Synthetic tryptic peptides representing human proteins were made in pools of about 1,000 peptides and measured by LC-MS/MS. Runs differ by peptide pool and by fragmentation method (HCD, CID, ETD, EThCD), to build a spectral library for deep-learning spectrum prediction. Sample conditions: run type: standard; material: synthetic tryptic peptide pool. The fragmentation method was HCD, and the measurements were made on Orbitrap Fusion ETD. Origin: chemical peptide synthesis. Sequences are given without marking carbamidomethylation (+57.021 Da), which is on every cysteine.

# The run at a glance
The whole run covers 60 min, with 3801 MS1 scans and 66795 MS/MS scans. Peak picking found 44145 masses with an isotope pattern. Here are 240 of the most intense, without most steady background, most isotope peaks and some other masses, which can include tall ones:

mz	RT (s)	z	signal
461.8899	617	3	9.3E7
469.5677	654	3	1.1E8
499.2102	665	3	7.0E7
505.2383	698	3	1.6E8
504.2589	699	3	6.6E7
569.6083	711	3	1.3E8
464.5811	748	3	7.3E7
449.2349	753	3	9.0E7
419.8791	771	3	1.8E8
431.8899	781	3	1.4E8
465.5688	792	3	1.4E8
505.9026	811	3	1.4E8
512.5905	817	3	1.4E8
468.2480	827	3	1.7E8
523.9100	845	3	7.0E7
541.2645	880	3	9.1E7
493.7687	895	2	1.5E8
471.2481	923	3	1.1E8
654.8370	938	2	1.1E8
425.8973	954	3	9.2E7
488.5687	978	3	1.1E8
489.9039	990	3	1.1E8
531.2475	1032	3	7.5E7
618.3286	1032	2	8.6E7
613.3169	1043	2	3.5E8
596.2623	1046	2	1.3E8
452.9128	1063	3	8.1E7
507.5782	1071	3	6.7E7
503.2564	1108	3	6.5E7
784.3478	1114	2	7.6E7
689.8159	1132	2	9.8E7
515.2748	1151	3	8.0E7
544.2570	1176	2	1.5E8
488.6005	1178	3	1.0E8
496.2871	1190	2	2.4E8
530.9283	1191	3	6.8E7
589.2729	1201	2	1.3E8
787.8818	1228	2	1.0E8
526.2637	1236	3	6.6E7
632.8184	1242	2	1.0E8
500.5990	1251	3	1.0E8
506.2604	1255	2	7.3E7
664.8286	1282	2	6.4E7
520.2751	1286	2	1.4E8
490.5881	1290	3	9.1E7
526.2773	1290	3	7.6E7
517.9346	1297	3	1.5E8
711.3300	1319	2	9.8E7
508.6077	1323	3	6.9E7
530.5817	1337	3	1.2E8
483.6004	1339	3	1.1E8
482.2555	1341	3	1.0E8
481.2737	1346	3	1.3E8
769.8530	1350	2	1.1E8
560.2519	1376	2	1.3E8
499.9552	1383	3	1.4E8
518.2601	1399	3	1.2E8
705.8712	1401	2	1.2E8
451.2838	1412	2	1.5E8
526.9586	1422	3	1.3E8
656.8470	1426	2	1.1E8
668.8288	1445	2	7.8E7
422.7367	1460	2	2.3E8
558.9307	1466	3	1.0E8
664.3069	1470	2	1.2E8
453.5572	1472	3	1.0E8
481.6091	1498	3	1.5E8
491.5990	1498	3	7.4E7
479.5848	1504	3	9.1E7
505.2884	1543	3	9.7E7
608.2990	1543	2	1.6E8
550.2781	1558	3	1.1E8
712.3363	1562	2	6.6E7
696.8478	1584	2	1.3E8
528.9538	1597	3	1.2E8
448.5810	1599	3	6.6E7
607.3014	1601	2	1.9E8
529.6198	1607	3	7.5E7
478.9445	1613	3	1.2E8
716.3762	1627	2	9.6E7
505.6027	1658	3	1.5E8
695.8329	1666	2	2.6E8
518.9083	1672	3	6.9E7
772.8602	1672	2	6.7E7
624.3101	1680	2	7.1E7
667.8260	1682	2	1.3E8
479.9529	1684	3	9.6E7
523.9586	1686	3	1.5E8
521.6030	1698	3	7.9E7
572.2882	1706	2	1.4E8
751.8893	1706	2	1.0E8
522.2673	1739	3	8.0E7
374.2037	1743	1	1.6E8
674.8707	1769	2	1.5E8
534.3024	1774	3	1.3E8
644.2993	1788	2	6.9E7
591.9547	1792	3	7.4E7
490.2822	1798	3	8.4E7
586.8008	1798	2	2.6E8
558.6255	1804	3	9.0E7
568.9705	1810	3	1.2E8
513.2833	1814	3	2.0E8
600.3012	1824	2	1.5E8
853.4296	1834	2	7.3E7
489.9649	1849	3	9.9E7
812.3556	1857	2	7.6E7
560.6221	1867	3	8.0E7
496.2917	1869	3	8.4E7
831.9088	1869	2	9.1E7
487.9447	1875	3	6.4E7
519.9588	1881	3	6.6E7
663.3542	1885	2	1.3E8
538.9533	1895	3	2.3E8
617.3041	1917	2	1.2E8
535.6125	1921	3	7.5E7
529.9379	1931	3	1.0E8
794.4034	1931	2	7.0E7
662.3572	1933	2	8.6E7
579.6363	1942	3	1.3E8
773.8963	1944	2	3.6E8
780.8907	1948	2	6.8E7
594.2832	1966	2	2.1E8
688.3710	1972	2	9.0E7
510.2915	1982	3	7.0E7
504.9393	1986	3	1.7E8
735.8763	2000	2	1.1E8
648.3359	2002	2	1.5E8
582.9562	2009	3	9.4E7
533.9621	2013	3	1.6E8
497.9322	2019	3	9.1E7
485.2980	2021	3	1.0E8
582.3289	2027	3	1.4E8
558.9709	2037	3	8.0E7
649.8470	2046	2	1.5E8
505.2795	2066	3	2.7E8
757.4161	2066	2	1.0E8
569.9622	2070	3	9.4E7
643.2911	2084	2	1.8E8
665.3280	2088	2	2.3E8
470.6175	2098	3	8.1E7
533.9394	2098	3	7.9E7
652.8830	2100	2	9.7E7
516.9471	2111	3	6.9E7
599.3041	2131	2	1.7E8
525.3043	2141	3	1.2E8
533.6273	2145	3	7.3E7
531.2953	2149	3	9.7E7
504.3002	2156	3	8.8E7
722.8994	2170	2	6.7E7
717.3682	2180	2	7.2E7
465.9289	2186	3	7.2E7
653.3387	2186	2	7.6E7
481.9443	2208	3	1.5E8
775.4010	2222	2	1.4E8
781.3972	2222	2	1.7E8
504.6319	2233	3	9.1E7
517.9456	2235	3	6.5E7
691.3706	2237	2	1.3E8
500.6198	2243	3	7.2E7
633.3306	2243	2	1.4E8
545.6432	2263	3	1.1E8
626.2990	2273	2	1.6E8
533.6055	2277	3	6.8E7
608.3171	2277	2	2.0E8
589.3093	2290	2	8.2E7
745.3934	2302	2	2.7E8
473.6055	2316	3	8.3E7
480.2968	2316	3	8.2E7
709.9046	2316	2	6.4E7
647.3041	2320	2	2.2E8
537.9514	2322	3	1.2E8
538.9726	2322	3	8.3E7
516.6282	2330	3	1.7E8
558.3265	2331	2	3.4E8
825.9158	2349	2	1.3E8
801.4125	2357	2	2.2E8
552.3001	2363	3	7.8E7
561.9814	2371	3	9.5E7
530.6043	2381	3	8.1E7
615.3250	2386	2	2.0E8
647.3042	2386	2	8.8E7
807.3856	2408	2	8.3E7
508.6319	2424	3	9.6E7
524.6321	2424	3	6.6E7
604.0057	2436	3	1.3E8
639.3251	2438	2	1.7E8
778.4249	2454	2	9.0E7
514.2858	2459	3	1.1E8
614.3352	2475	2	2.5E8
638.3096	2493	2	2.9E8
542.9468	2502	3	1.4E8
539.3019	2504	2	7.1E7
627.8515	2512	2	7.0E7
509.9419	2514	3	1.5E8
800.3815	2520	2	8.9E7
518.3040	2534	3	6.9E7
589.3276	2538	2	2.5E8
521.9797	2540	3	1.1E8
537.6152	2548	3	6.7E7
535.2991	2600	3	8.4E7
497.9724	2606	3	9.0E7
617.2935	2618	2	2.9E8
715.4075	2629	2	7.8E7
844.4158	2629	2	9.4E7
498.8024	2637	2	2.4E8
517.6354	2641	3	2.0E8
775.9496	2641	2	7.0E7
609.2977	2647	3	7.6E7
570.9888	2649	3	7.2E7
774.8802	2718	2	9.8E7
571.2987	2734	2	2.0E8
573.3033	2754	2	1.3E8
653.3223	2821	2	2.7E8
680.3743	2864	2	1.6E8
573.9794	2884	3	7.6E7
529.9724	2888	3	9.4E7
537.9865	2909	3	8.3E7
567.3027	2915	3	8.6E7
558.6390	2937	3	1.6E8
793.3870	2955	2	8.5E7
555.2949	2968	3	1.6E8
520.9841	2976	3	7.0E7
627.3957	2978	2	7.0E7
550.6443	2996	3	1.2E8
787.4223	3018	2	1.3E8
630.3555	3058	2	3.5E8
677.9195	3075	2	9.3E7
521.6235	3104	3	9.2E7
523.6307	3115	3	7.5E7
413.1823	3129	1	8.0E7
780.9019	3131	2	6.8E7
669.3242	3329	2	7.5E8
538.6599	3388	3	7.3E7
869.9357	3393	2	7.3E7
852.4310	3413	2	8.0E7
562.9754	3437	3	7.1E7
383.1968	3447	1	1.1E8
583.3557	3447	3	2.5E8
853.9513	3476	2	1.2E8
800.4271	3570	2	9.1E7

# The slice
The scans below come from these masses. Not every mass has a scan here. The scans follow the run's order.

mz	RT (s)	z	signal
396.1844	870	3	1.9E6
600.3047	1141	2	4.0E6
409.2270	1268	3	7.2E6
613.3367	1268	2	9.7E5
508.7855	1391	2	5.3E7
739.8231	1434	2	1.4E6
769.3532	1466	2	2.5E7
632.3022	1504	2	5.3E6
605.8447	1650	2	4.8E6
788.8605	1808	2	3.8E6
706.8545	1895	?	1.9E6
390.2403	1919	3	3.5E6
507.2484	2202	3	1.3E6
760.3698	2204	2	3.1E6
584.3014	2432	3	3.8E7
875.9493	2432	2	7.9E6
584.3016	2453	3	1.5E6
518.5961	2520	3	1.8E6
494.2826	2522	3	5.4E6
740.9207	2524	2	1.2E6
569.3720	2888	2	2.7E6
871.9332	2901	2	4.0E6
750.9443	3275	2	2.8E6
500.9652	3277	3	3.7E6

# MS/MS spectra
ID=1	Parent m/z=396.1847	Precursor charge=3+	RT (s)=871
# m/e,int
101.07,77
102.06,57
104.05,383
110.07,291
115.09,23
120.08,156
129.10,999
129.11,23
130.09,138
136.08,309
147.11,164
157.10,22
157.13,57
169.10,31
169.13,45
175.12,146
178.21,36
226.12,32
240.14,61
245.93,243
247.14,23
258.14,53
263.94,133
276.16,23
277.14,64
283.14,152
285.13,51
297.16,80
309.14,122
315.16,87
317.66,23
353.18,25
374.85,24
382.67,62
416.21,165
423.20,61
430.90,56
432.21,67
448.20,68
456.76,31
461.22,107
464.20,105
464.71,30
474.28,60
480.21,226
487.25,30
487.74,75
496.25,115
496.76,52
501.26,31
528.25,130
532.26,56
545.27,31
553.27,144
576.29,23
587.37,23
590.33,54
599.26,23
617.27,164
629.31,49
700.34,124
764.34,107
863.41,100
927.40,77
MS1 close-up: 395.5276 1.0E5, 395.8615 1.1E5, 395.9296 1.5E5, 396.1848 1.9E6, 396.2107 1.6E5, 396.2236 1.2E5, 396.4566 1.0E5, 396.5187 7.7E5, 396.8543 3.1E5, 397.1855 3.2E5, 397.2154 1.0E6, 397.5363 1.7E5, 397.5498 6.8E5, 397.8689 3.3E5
Assignment: MKYFHGM[Oxidation]EK (confident, 99%)
Explained peaks:
y1+	147.11
y2+	276.16
y4+	480.21
y5+	617.27
y5++	309.14
y7+	927.40
y7++	464.20
y8++	528.25
b3+	423.20
b6+	764.34
b6++	382.67
y1-H2O+	129.10
y1-NH3+	130.09
y2-H2O+	258.14
y4-CH4SO+	416.21
y5-CH4SO+	553.27
y5-H2O+	599.26
y5-CH4SO++	277.14
y6-CH4SO+	700.34
y7-CH4SO+	863.41
y7-CH4SO++	432.21
y8-CH4SO++	496.25
parent-CH4SO+++	374.85
int(YFH)	448.20
int(KYFH)	576.29
E immonium	102.06
M immonium	104.05
H immonium	110.07
F immonium	120.08
Y immonium	136.08
y7++ iso1	464.71
y8-CH4SO++ iso1	496.76

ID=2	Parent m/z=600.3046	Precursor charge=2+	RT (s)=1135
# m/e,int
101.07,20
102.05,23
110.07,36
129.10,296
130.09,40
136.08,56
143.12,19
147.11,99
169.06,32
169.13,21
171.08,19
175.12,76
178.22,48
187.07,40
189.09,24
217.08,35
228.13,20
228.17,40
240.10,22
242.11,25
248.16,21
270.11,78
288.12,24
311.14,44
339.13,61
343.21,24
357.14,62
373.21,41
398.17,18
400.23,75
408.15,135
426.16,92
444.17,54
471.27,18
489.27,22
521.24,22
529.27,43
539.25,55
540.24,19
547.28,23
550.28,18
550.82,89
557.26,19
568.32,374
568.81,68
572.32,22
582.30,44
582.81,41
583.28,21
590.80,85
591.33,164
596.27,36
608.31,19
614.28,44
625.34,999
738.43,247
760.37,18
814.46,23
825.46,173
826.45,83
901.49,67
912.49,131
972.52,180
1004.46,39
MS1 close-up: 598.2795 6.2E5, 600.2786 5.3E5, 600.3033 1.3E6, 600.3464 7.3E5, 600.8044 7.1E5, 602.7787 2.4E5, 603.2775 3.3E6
Assignment: EGTSSIGPAGPAR (confident, 99%)
Explained peaks:
y1+	175.12
y3+	343.21
y4+	400.23
y5+	471.27
y6+	568.32
y7+	625.34
y8+	738.43
y9+	825.46
y10+	912.49
b2+	187.07
b3+	288.12
y7-NH3+	608.31
b2-H2O+	169.06
b3-H2O+	270.11
b4-H2O+	357.14
b5-H2O+	444.17
b6-H2O+	557.26
b7-H2O+	614.28
a1+	102.05
int(TS-H2O)	171.08
int(TS)	189.09
y9+ iso1	826.45

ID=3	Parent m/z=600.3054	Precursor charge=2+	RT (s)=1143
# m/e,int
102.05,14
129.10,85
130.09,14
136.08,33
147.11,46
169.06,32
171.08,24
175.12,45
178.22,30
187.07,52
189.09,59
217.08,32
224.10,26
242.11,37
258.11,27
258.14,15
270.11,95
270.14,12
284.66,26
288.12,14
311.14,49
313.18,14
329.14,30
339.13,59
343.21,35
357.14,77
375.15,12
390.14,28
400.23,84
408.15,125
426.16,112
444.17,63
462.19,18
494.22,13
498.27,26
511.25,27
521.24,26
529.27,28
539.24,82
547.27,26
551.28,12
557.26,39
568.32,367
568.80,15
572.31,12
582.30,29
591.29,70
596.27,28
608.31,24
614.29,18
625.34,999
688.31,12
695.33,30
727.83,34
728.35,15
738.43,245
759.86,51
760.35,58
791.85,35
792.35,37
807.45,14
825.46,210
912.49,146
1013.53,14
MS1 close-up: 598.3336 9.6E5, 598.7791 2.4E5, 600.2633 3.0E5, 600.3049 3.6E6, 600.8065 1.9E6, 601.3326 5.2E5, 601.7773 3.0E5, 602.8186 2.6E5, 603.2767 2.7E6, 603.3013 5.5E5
Same precursor as scan 2 and at about the same time. Recurring here: that scan's y1+, y3+, y4+, y6+, y7+, y8+, y9+ and y10+.
Assignment: EGTSSIGPAGPAR (confident, 99%)
Explained peaks:
y1+	175.12
y3+	343.21
y4+	400.23
y6+	568.32
y6++	284.66
y7+	625.34
y7++	313.18
y8+	738.43
y9+	825.46
y10+	912.49
y11+	1013.53
b2+	187.07
b3+	288.12
b4+	375.15
b5+	462.19
y7-NH3+	608.31
y9-H2O+	807.45
y11-H2O++	498.27
b2-H2O+	169.06
b3-H2O+	270.11
b4-H2O+	357.14
b5-H2O+	444.17
b6-H2O+	557.26
a1+	102.05
int(TS-H2O)	171.08
int(TS)	189.09
int(SIG)	258.14

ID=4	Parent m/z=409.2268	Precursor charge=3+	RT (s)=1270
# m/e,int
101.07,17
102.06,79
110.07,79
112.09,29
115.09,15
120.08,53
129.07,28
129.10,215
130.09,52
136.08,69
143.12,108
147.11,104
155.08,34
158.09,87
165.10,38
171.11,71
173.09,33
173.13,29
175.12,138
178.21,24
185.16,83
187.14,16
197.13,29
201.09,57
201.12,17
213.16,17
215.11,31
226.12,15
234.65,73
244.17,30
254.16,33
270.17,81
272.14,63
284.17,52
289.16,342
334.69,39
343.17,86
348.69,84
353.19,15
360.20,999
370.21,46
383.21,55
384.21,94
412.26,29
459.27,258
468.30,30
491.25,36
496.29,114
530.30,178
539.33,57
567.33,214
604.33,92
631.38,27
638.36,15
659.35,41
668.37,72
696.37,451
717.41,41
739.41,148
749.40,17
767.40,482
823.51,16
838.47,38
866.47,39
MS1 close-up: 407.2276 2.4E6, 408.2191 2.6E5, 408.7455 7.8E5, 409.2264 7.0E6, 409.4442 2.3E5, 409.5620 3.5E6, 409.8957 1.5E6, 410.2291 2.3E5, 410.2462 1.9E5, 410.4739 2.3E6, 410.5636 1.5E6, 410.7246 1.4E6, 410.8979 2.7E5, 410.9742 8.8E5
Assignment: PRELAEAVAGGR (confident, 99%)
Explained peaks:
y1+	175.12
y3+	289.16
y4+	360.20
y5+	459.27
y6+	530.30
y7+	659.35
b2+	254.16
b3+	383.21
b4+	496.29
b5+	567.33
b5++	284.17
b6+	696.37
b6++	348.69
b7+	767.40
b7++	384.21
b8+	866.47
y1-NH3+	158.09
y2-NH3+	215.11
y3-NH3+	272.14
y4-NH3+	343.17
b7-H2O+	749.40
a4+	468.30
a5+	539.33
a6+	668.37
a7+	739.41
a8+	838.47
int(AG-CO)	101.07
int(AG)	129.07
int(AV-CO)	143.12
int(AV)	171.11
int(AE-CO)	173.09
int(AE)	201.09
E immonium	102.06
R-NH3 immonium	112.09

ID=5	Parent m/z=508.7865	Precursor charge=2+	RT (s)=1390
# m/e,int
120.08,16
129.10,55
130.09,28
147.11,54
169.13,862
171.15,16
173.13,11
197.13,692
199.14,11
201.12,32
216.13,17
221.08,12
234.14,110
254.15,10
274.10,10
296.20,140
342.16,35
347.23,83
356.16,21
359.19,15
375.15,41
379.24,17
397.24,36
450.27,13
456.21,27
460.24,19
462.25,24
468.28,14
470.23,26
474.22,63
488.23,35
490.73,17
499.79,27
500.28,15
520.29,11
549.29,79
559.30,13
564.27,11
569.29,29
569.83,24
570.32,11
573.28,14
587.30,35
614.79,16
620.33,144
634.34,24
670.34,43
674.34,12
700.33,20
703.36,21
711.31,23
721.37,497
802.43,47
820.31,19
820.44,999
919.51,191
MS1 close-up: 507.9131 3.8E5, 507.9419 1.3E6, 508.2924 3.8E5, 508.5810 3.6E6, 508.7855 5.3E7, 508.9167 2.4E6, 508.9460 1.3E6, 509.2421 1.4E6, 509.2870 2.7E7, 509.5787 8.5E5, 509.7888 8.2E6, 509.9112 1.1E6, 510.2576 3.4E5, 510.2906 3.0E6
Assignment: PVVTASDISK (confident, 99%)
Explained peaks:
y1+	147.11
y2+	234.14
y3+	347.23
y4+	462.25
y5+	549.29
y6+	620.33
y7+	721.37
y8+	820.44
y9+	919.51
b2+	197.13
b3+	296.20
b4+	397.24
b5+	468.28
b7+	670.34
y1-H2O+	129.10
y1-NH3+	130.09
y2-H2O+	216.13
y7-H2O+	703.36
y8-H2O+	802.43
b5-H2O+	450.27
a2+	169.13
parent-NH3++	500.28
int(VV-CO)	171.15
int(VT-CO)	173.13
int(VV)	199.14
int(VT)	201.12
int(ASD)	274.10
int(VTAS)	359.19
int(TASD)	375.15

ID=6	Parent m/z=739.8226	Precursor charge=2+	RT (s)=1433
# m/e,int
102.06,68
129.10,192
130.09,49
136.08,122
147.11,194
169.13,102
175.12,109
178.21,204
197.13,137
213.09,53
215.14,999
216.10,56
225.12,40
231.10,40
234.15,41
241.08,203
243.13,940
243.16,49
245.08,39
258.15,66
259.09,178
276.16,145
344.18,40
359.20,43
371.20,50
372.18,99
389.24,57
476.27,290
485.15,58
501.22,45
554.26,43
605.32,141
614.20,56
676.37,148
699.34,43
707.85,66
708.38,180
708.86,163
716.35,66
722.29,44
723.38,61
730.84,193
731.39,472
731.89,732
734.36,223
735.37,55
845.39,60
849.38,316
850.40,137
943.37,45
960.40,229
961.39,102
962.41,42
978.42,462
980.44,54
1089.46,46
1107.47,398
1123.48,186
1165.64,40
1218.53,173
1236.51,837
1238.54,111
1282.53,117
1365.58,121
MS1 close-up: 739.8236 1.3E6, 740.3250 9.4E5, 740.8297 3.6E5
Assignment: LEEEEDEESLEK (confident, 99%)
Explained peaks:
y1+	147.11
y2+	276.16
y3+	389.24
y4+	476.27
y5+	605.32
y6+	734.36
y7+	849.38
y8+	978.42
y9+	1107.47
y10+	1236.51
b2+	243.13
b3+	372.18
b4+	501.22
y1-H2O+	129.10
y1-NH3+	130.09
y2-H2O+	258.15
y6-H2O+	716.35
y9-H2O+	1089.46
b2-H2O+	225.12
a2+	215.14
a3+	344.18
int(EE-CO)	231.10
int(EE-H2O)	241.08
int(ED)	245.08
int(EE)	259.09
E immonium	102.06
y6+ iso1	735.37

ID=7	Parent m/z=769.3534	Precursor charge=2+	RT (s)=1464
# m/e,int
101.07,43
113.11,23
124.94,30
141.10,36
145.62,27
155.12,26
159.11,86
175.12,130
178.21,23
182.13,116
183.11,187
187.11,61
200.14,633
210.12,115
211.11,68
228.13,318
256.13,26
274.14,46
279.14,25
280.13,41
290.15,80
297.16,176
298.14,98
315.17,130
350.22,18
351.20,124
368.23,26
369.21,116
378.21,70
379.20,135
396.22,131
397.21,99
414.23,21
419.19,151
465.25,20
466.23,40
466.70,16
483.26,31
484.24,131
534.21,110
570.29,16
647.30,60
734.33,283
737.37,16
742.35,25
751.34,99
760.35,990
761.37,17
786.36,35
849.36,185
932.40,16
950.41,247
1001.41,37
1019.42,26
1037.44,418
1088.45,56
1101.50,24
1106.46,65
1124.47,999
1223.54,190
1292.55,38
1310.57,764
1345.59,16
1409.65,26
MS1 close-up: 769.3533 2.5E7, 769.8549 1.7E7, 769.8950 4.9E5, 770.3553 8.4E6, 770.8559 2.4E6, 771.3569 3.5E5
Assignment: QVSVSSTDSLDEDR (confident, 99%)
Explained peaks:
y1+	175.12
y2+	290.15
y3+	419.19
y4+	534.21
y5+	647.30
y6+	734.33
y7+	849.36
y8+	950.41
y9+	1037.44
y10+	1124.47
y11+	1223.54
y12+	1310.57
y13+	1409.65
b2+	228.13
b3+	315.17
b4+	414.23
y8-H2O+	932.40
y8-H2O++	466.70
y9-H2O+	1019.42
y10-H2O+	1106.46
y12-H2O+	1292.55
b2-H2O+	210.12
b2-NH3+	211.11
b3-H2O+	297.16
b3-NH3+	298.14
b4-H2O+	396.22
b4-NH3+	397.21
b5-H2O+	483.26
b5-NH3+	484.24
b6-H2O+	570.29
b8-H2O+	786.36
b11-H2O+	1101.50
a1+	101.07
a2+	200.14
parent-H2O++	760.35
int(VS-CO)	159.11
int(VS)	187.11
int(SVS-H2O)	256.13
int(SVS)	274.14

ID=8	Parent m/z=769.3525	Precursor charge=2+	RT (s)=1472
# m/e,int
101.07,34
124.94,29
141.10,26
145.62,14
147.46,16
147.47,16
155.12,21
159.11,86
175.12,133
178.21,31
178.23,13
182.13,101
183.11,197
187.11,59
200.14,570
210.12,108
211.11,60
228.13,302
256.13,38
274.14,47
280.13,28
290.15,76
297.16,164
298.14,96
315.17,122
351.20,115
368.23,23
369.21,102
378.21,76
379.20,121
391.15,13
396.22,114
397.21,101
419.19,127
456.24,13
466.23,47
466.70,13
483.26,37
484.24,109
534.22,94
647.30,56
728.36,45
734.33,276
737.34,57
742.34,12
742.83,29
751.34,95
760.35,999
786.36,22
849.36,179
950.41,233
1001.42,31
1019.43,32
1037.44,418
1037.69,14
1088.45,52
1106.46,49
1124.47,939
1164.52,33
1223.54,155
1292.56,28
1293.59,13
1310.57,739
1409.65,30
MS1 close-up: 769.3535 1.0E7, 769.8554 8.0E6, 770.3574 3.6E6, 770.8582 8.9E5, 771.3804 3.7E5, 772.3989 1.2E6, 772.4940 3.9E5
Same precursor as scan 7 and at about the same time. Shared peaks include scan 7's y6+, y7+, y8+, y9+, y10+, y11+, y12+ and y13+.
Assignment: QVSVSSTDSLDEDR (confident, 99%)
Explained peaks:
y1+	175.12
y2+	290.15
y3+	419.19
y4+	534.22
y5+	647.30
y6+	734.33
y7+	849.36
y8+	950.41
y9+	1037.44
y10+	1124.47
y11+	1223.54
y12+	1310.57
y13+	1409.65
b2+	228.13
b3+	315.17
y8-H2O++	466.70
y9-H2O+	1019.43
y10-H2O+	1106.46
y12-H2O+	1292.56
b2-H2O+	210.12
b2-NH3+	211.11
b3-H2O+	297.16
b3-NH3+	298.14
b4-H2O+	396.22
b4-NH3+	397.21
b5-H2O+	483.26
b5-NH3+	484.24
b8-H2O+	786.36
a1+	101.07
a2+	200.14
parent-H2O++	760.35
int(VS-CO)	159.11
int(VS)	187.11
int(SVS-H2O)	256.13
int(SVS)	274.14
int(SSTD)	391.15
y12-H2O+ iso1	1293.59

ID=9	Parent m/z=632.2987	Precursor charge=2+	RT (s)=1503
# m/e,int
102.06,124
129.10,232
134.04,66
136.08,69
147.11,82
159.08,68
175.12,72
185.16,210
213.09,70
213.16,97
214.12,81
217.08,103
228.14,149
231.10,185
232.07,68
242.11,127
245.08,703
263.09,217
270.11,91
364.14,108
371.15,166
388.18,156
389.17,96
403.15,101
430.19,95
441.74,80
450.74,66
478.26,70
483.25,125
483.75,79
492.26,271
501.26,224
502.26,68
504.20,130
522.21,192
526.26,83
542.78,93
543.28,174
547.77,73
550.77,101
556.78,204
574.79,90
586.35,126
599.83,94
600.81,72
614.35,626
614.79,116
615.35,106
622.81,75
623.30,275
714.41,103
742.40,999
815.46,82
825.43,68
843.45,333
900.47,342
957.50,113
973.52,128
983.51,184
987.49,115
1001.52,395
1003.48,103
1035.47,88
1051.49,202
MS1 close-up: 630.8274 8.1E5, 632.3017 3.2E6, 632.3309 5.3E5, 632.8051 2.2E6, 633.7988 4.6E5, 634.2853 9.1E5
Assignment: ACRLLQTGTED (probable, 90%)
Explained peaks:
y1+	134.04
y2+	263.09
y3+	364.14
y5+	522.21
b2+	232.07
b3+	388.18
b4+	501.26
b5+	614.35
b6+	742.40
b7+	843.45
b8+	900.47
b8++	450.74
b9+	1001.52
y2-H2O+	245.08
y4-H2O+	403.15
y5-H2O+	504.20
b3-NH3+	371.15
b4-H2O+	483.25
b7-H2O+	825.43
b8-H2O++	441.74
b9-H2O+	983.51
b9-H2O++	492.26
b10-H2O++	556.78
a5+	586.35
a6+	714.41
a7+	815.46
a9+	973.52
parent-H2O++	623.30
int(TG)	159.08
int(TE-H2O)	213.09
int(TE)	231.10
int(TGTE)	389.17
E immonium	102.06
b4+ iso1	502.26
b5+ iso1	615.35

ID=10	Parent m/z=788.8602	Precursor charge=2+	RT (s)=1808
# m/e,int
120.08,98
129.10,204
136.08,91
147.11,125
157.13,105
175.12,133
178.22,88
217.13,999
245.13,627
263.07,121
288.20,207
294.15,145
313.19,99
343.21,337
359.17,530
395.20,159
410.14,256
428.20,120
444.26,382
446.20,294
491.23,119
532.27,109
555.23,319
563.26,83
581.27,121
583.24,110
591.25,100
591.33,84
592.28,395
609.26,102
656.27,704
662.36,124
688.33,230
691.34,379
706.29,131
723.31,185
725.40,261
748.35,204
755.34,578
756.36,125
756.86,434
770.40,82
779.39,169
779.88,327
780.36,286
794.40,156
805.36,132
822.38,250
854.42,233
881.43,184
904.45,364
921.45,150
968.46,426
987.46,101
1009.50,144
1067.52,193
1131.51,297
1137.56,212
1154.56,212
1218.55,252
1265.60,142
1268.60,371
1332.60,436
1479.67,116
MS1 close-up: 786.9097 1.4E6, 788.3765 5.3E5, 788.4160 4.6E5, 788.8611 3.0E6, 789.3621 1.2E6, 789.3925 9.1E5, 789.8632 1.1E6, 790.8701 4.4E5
Assignment: PFNSYNVVTCTM[Oxidation]K (confident, 99%)
Explained peaks:
y1+	147.11
y2+	294.15
y3+	395.20
y4+	555.23
y5+	656.27
y6+	755.34
y7+	854.42
y8+	968.46
y9+	1131.51
y10+	1218.55
y11+	1332.60
y12+	1479.67
b2+	245.13
b3+	359.17
b4+	446.20
b5+	609.26
b6+	723.31
b7+	822.38
b8+	921.45
y1-H2O+	129.10
y4-CH4SO+	491.23
y5-CH4SO+	592.28
y6-CH4SO+	691.34
y8-CH4SO+	904.45
y9-CH4SO+	1067.52
y10-CH4SO+	1154.56
y11-CH4SO+	1268.60
b4-H2O+	428.20
b5-H2O+	591.25
b6-NH3+	706.29
b7-NH3+	805.36
a2+	217.13
a5+	581.27
parent-CH4SO++	756.86
parent-NH3++	780.36
int(NVV)	313.19
F immonium	120.08
Y immonium	136.08
y6+ iso1	756.36

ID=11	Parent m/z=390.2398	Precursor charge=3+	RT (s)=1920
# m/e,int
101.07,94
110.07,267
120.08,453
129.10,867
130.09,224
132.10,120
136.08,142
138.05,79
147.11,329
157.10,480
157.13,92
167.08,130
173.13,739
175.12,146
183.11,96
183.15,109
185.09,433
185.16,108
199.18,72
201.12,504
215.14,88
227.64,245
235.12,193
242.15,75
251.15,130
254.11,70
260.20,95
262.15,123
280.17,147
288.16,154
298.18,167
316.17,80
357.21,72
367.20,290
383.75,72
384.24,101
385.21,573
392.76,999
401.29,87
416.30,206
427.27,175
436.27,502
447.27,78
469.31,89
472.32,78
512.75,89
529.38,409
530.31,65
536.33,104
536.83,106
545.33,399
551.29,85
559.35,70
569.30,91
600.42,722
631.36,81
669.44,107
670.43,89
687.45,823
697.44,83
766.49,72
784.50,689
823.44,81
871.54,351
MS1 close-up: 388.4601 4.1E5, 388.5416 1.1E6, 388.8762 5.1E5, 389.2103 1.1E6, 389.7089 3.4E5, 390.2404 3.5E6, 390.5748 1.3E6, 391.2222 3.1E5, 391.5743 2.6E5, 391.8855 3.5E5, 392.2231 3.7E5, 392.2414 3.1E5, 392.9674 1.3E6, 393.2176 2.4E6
Assignment: unidentified

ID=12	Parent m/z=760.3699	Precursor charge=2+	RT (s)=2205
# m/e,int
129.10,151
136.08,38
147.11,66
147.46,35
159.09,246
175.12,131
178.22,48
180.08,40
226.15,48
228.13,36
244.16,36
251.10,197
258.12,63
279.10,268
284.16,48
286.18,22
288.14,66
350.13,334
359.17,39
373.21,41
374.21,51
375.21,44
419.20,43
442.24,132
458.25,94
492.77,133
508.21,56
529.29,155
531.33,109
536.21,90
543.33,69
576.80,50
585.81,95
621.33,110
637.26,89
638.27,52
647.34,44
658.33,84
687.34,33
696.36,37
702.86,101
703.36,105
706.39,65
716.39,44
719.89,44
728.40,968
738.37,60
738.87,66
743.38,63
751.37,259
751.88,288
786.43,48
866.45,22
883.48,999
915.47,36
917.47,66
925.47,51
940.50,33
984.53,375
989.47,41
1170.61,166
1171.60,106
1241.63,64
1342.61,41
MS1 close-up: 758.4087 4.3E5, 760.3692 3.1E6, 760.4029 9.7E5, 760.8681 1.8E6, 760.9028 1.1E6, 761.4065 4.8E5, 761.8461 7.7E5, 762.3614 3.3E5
Assignment: DYAWTPKEAPWR (confident, 99%)
Explained peaks:
y1+	175.12
y3+	458.25
y4+	529.29
y5+	658.33
y6+	786.43
y7+	883.48
y7++	442.24
y8+	984.53
y8++	492.77
y9+	1170.61
y9++	585.81
y10+	1241.63
y10++	621.33
y11++	702.86
b2+	279.10
b3+	350.13
b4+	536.21
b5+	637.26
y7-NH3+	866.45
y9-H2O++	576.80
a2+	251.10
a4+	508.21
parent-H2O++	751.37
int(PK)	226.15
int(AW)	258.12
int(WT)	288.14
int(AWT)	359.17
Y immonium	136.08
W immonium	159.09
b5+ iso1	638.27
y11++ iso1	703.36
parent-H2O++ iso1	751.88
y9+ iso1	1171.60

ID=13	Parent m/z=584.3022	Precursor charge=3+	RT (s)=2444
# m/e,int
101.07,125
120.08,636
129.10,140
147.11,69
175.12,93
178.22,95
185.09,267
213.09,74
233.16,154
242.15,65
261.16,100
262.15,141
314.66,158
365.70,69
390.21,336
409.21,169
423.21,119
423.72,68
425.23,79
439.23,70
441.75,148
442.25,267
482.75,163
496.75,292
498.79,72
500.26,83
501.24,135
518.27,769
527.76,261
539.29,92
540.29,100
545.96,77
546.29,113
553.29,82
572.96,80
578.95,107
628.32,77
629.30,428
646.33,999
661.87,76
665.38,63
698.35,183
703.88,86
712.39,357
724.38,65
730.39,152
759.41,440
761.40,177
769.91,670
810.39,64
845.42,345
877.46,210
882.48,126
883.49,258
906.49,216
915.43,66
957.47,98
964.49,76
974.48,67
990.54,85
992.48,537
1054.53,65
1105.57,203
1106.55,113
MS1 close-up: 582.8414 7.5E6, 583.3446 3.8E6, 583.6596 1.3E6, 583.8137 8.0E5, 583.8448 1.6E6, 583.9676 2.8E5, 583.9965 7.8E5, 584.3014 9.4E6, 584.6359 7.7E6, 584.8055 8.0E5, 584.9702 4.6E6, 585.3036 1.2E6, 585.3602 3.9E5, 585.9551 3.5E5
Assignment: DPDTRLFFLQQQSR (confident, 99%)
Explained peaks:
y1+	175.12
y2+	262.15
y3+	390.21
y4+	518.27
y5+	646.33
y6+	759.41
y7+	906.49
y10++	661.87
y11++	712.39
y12++	769.91
y13+++	545.96
b2+	213.09
b6+	698.35
b7+	845.42
b7++	423.21
b8+	992.48
b8++	496.75
b9+	1105.57
b9++	553.29
y4-H2O+	500.26
y4-NH3+	501.24
y5-H2O+	628.32
y5-NH3+	629.30
y5-H2O++	314.66
y11-NH3++	703.88
y12-NH3++	761.40
b8-H2O+	974.48
a2+	185.09
a8+	964.49
int(LF-CO)	233.16
int(LQ)	242.15
int(LF)	261.16
int(PDTRLF)	730.39
Q immonium	101.07
F immonium	120.08
b7++ iso1	423.72
y13+++ iso1	546.29
b9+ iso1	1106.55

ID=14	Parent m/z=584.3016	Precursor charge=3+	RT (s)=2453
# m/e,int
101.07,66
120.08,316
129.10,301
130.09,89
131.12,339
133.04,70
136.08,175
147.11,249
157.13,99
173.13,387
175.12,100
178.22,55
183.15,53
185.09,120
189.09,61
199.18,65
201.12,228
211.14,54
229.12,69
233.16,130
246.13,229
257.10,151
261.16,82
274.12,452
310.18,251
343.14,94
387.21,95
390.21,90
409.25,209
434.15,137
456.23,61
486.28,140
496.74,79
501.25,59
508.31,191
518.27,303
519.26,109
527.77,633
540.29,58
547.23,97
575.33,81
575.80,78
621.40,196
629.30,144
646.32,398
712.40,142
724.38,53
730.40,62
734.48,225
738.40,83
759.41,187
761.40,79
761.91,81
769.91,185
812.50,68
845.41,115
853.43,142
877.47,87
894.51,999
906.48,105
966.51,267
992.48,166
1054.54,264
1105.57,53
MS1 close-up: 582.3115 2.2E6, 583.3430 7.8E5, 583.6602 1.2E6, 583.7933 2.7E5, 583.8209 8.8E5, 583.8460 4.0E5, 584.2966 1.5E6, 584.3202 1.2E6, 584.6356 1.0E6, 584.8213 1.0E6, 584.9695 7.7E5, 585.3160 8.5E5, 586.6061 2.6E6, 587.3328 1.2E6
The same precursor as scan 13 and at about the same time. The peaks in common include scan 13's y1+, y3+, y4+, y5+, y6+, y7+, y11++ and y12++.
Assignment: DPDTRLFFLQQQSR (confident, 99%)
Explained peaks:
y1+	175.12
y3+	390.21
y4+	518.27
y5+	646.32
y6+	759.41
y7+	906.48
y11++	712.40
y12++	769.91
b7+	845.41
b8+	992.48
b8++	496.74
b9+	1105.57
y5-NH3+	629.30
a2+	185.09
int(PDTRLF)	730.40
Q immonium	101.07
F immonium	120.08
y4+ iso1	519.26

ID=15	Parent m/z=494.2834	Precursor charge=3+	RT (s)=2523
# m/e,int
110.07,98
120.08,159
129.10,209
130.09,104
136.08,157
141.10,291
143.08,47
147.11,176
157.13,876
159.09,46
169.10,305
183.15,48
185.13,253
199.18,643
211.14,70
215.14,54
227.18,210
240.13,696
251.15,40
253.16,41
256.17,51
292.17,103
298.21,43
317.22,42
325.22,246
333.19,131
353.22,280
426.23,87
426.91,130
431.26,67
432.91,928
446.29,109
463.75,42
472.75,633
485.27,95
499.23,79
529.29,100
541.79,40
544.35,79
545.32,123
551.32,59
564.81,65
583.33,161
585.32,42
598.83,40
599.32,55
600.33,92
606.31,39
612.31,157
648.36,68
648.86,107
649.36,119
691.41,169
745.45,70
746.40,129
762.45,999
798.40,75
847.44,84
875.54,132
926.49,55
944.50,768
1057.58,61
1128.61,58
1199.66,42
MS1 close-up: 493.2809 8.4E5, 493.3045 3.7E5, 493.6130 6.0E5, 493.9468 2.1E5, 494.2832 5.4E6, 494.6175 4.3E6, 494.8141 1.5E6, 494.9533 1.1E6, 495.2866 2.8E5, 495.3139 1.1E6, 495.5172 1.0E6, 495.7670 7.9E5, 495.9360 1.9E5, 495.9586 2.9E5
Assignment: AIPAALPTYHLWK (confident, 99%)
Explained peaks:
y1+	147.11
y2+	333.19
y4+	583.33
y4++	292.17
y5+	746.40
y6+	847.44
y7+	944.50
y7++	472.75
y8+	1057.58
y8++	529.29
y9+	1128.61
y9++	564.81
y10+	1199.66
y10++	600.33
y11++	648.86
y11+++	432.91
b2+	185.13
b4+	353.22
y1-H2O+	129.10
y1-NH3+	130.09
y7-H2O+	926.49
y7-H2O++	463.75
a2+	157.13
a4+	325.22
int(PA-CO)	141.10
int(AA)	143.08
int(PA)	169.10
int(IP-CO)	183.15
int(IP)	211.14
int(PAA)	240.13
int(HL)	251.15
int(AAL)	256.17
int(PTYH)	499.23
int(PAALPT)	551.32
int(PTYHL)	612.31
int(PTYHLW)	798.40
H immonium	110.07
Y immonium	136.08
W immonium	159.09
y11++ iso1	649.36

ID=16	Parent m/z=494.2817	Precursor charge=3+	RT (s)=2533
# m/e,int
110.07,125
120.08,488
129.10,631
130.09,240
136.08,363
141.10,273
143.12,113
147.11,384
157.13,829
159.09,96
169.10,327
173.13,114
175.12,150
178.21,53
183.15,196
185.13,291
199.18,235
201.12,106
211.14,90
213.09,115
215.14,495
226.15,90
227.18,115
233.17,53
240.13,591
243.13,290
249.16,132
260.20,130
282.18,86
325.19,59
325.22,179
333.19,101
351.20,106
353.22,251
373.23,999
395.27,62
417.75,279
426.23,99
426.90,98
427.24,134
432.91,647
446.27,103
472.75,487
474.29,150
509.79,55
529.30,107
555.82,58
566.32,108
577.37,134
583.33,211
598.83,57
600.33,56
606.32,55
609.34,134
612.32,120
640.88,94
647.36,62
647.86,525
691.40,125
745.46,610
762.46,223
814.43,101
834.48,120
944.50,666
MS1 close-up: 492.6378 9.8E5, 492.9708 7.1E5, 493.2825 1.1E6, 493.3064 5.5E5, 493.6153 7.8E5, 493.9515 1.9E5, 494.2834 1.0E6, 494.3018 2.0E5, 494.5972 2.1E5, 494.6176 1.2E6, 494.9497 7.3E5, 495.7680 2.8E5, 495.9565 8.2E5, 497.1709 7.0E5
Same precursor as scan 15 and at about the same time. Recurring here: scan 15's y1+, y2+, y4+, y7+, y7++, y8++, y10++ and y11+++.
Assignment: AIPAALPTYHLWK (confident, 99%)
Explained peaks:
y1+	147.11
y2+	333.19
y3+	446.27
y4+	583.33
y7+	944.50
y7++	472.75
y8++	529.30
y10++	600.33
y11+++	432.91
b2+	185.13
b3+	282.18
b4+	353.22
y1-H2O+	129.10
y1-NH3+	130.09
a2+	157.13
a4+	325.22
int(PAA)	240.13
int(PTYHL)	612.32
H immonium	110.07
Y immonium	136.08
W immonium	159.09

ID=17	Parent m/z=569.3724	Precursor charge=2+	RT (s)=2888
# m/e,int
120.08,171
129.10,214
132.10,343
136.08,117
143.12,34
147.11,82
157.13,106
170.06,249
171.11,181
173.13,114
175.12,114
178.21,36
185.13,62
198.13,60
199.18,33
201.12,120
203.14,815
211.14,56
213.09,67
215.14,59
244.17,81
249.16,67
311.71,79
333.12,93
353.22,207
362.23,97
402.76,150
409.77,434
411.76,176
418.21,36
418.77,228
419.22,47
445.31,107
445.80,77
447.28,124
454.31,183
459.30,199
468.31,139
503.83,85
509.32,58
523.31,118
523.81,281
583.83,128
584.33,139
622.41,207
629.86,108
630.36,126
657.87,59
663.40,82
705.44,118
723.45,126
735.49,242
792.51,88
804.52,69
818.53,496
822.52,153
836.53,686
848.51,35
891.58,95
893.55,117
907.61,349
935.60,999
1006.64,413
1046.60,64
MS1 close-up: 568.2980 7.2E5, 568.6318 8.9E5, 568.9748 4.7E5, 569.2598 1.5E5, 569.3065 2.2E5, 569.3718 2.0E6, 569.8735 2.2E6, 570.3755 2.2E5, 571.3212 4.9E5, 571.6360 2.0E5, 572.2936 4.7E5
Assignment: LPVRGVLTVAL (confident, 99%)
Explained peaks:
y1+	132.10
y2+	203.14
b2+	211.14
b6+	622.41
b6++	311.71
b7+	735.49
b8+	836.53
b8++	418.77
b9+	935.60
b9++	468.31
b10+	1006.64
b10++	503.83
y2-H2O+	185.13
b8-H2O+	818.53
b8-H2O++	409.77
b9-H2O++	459.30
a9+	907.61
int(VA-CO)	143.12
int(VA)	171.11
int(TV-CO)	173.13
int(TV)	201.12
int(LT)	215.14
int(PVR)	353.22
int(PVRGV)	509.32

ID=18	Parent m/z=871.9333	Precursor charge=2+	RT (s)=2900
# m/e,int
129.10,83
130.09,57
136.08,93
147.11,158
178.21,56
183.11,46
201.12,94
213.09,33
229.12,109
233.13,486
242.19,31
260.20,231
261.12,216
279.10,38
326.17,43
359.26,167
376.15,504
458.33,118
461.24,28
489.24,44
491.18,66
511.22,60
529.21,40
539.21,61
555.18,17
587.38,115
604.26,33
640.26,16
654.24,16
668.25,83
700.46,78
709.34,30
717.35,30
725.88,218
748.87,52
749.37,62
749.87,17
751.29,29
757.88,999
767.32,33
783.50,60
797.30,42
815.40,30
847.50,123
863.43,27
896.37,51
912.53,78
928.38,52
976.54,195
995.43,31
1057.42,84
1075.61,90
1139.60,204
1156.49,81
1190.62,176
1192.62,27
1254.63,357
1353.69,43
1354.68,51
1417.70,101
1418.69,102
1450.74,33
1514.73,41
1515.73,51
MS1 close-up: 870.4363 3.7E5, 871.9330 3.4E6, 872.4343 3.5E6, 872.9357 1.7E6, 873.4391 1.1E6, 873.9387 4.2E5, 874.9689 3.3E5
Assignment: LDPYDYEM[Oxidation]IEVVLK (confident, 99%)
Explained peaks:
y1+	147.11
y2+	260.20
y3+	359.26
y4+	458.33
y5+	587.38
y6+	700.46
y7+	847.50
y8+	976.54
y9+	1139.60
y10+	1254.63
y11+	1417.70
y11++	709.34
y12+	1514.73
y12++	757.88
b2+	229.12
b3+	326.17
b4+	489.24
b5+	604.26
b6+	767.32
b7+	896.37
b9+	1156.49
y1-H2O+	129.10
y1-NH3+	130.09
y2-H2O+	242.19
y7-CH4SO+	783.50
y8-CH4SO+	912.53
y9-CH4SO+	1075.61
y10-CH4SO+	1190.62
y11-CH4SO+	1353.69
y12-CH4SO+	1450.74
y12-CH4SO++	725.88
y12-H2O++	748.87
a2+	201.12
a4+	461.24
parent-NH3++	863.43
int(DP)	213.09
int(PY-CO)	233.13
int(PY)	261.12
int(YD)	279.10
int(DPY)	376.15
int(DPYD)	491.18
int(PYDY)	539.21
int(DYEM[Oxidation])	555.18
int(PYDYE)	668.25
Y immonium	136.08
y12-H2O++ iso1	749.37
y12-H2O++ iso2	749.87
y11-CH4SO+ iso1	1354.68
y11+ iso1	1418.69
y12+ iso1	1515.73

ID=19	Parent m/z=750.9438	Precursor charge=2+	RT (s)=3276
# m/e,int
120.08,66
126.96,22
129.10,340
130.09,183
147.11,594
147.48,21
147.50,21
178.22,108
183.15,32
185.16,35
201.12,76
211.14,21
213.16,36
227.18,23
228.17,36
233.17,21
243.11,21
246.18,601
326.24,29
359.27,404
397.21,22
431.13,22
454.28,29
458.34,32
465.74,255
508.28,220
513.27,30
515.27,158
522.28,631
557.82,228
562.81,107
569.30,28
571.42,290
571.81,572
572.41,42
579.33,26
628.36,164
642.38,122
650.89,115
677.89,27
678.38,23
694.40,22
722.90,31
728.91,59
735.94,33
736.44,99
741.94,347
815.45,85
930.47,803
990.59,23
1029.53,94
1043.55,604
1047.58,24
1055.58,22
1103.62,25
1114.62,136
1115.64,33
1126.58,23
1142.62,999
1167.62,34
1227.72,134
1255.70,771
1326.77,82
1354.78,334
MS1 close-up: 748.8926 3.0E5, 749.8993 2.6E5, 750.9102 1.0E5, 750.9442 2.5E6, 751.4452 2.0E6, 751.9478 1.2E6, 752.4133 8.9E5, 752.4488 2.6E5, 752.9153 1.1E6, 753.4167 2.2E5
Assignment: ISPRDFVDLVLVK (confident, 99%)
Explained peaks:
y1+	147.11
y2+	246.18
y3+	359.27
y4+	458.34
y5+	571.42
y11++	650.89
y12++	694.40
b2+	201.12
b4+	454.28
b7+	815.45
b8+	930.47
b8++	465.74
b9+	1043.55
b9++	522.28
b10+	1142.62
b10++	571.81
b11+	1255.70
b11++	628.36
b12+	1354.78
b12++	677.89
y1-H2O+	129.10
y1-NH3+	130.09
y2-H2O+	228.17
y11-NH3++	642.38
b9-H2O++	513.27
b10-H2O++	562.81
a10+	1114.62
a11+	1227.72
a12+	1326.77
parent-H2O++	741.94
int(LV-CO)	185.16
int(LV)	213.16
int(LVL)	326.24
F immonium	120.08
y5+ iso1	572.41
a10+ iso1	1115.64

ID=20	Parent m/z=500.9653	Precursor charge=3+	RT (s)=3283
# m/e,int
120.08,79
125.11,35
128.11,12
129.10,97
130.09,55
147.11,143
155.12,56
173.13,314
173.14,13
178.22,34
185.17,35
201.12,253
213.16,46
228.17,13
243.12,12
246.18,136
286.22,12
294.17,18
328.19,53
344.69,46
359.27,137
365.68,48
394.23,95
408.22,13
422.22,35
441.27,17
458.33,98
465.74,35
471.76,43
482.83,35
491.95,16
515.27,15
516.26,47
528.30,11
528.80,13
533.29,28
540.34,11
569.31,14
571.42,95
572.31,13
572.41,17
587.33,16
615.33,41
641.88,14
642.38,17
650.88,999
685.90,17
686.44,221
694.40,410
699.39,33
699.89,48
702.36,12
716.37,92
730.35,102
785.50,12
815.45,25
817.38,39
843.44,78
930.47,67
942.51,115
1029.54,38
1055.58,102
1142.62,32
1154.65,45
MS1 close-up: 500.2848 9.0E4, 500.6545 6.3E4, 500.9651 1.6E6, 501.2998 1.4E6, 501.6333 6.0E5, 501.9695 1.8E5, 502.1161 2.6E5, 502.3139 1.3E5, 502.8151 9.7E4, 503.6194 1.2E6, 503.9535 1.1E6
The same neutral mass as scan 19, in a different charge state and at about the same time. Shared peaks include that scan's b10+, y1+, y2+, y3+, y4+, y5+, y11++ and y12++.
Assignment: ISPRDFVDLVLVK (confident, 99%)
Explained peaks:
y1+	147.11
y2+	246.18
y3+	359.27
y4+	458.33
y5+	571.42
y5++	286.22
y6+	686.44
y7+	785.50
y11++	650.88
y12++	694.40
b2+	201.12
b5+	569.31
b6+	716.37
b7+	815.45
b7++	408.22
b8+	930.47
b8++	465.74
b10+	1142.62
y1-H2O+	129.10
y1-NH3+	130.09
y2-H2O+	228.17
y11-H2O++	641.88
y11-NH3++	642.38
a2+	173.13
int(LV-CO)	185.17
int(LV)	213.16
int(VDL)	328.19
int(DLVL)	441.27
int(PRDF)	516.26
int(PRDFV)	615.33
int(PRDFVD)	730.35
F immonium	120.08
y5+ iso1	572.41

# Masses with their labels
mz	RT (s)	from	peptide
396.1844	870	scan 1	MKYFHGM[Oxidation]EK
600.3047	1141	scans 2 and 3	EGTSSIGPAGPAR
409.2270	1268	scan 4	PRELAEAVAGGR
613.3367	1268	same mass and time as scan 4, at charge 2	PRELAEAVAGGR
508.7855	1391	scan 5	PVVTASDISK
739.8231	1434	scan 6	LEEEEDEESLEK
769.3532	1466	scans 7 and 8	QVSVSSTDSLDEDR
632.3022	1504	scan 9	ACRLLQTGTED
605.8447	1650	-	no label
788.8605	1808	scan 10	PFNSYNVVTCTM[Oxidation]K
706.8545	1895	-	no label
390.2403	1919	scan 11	no label
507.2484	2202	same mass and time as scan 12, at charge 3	DYAWTPKEAPWR
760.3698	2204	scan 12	DYAWTPKEAPWR
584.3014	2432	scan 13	DPDTRLFFLQQQSR
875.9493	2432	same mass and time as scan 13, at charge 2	DPDTRLFFLQQQSR
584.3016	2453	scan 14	DPDTRLFFLQQQSR
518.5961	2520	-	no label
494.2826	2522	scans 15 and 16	AIPAALPTYHLWK
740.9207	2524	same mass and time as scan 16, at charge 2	AIPAALPTYHLWK
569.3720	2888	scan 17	LPVRGVLTVAL
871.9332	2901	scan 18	LDPYDYEM[Oxidation]IEVVLK
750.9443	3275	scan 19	ISPRDFVDLVLVK
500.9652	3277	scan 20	ISPRDFVDLVLVK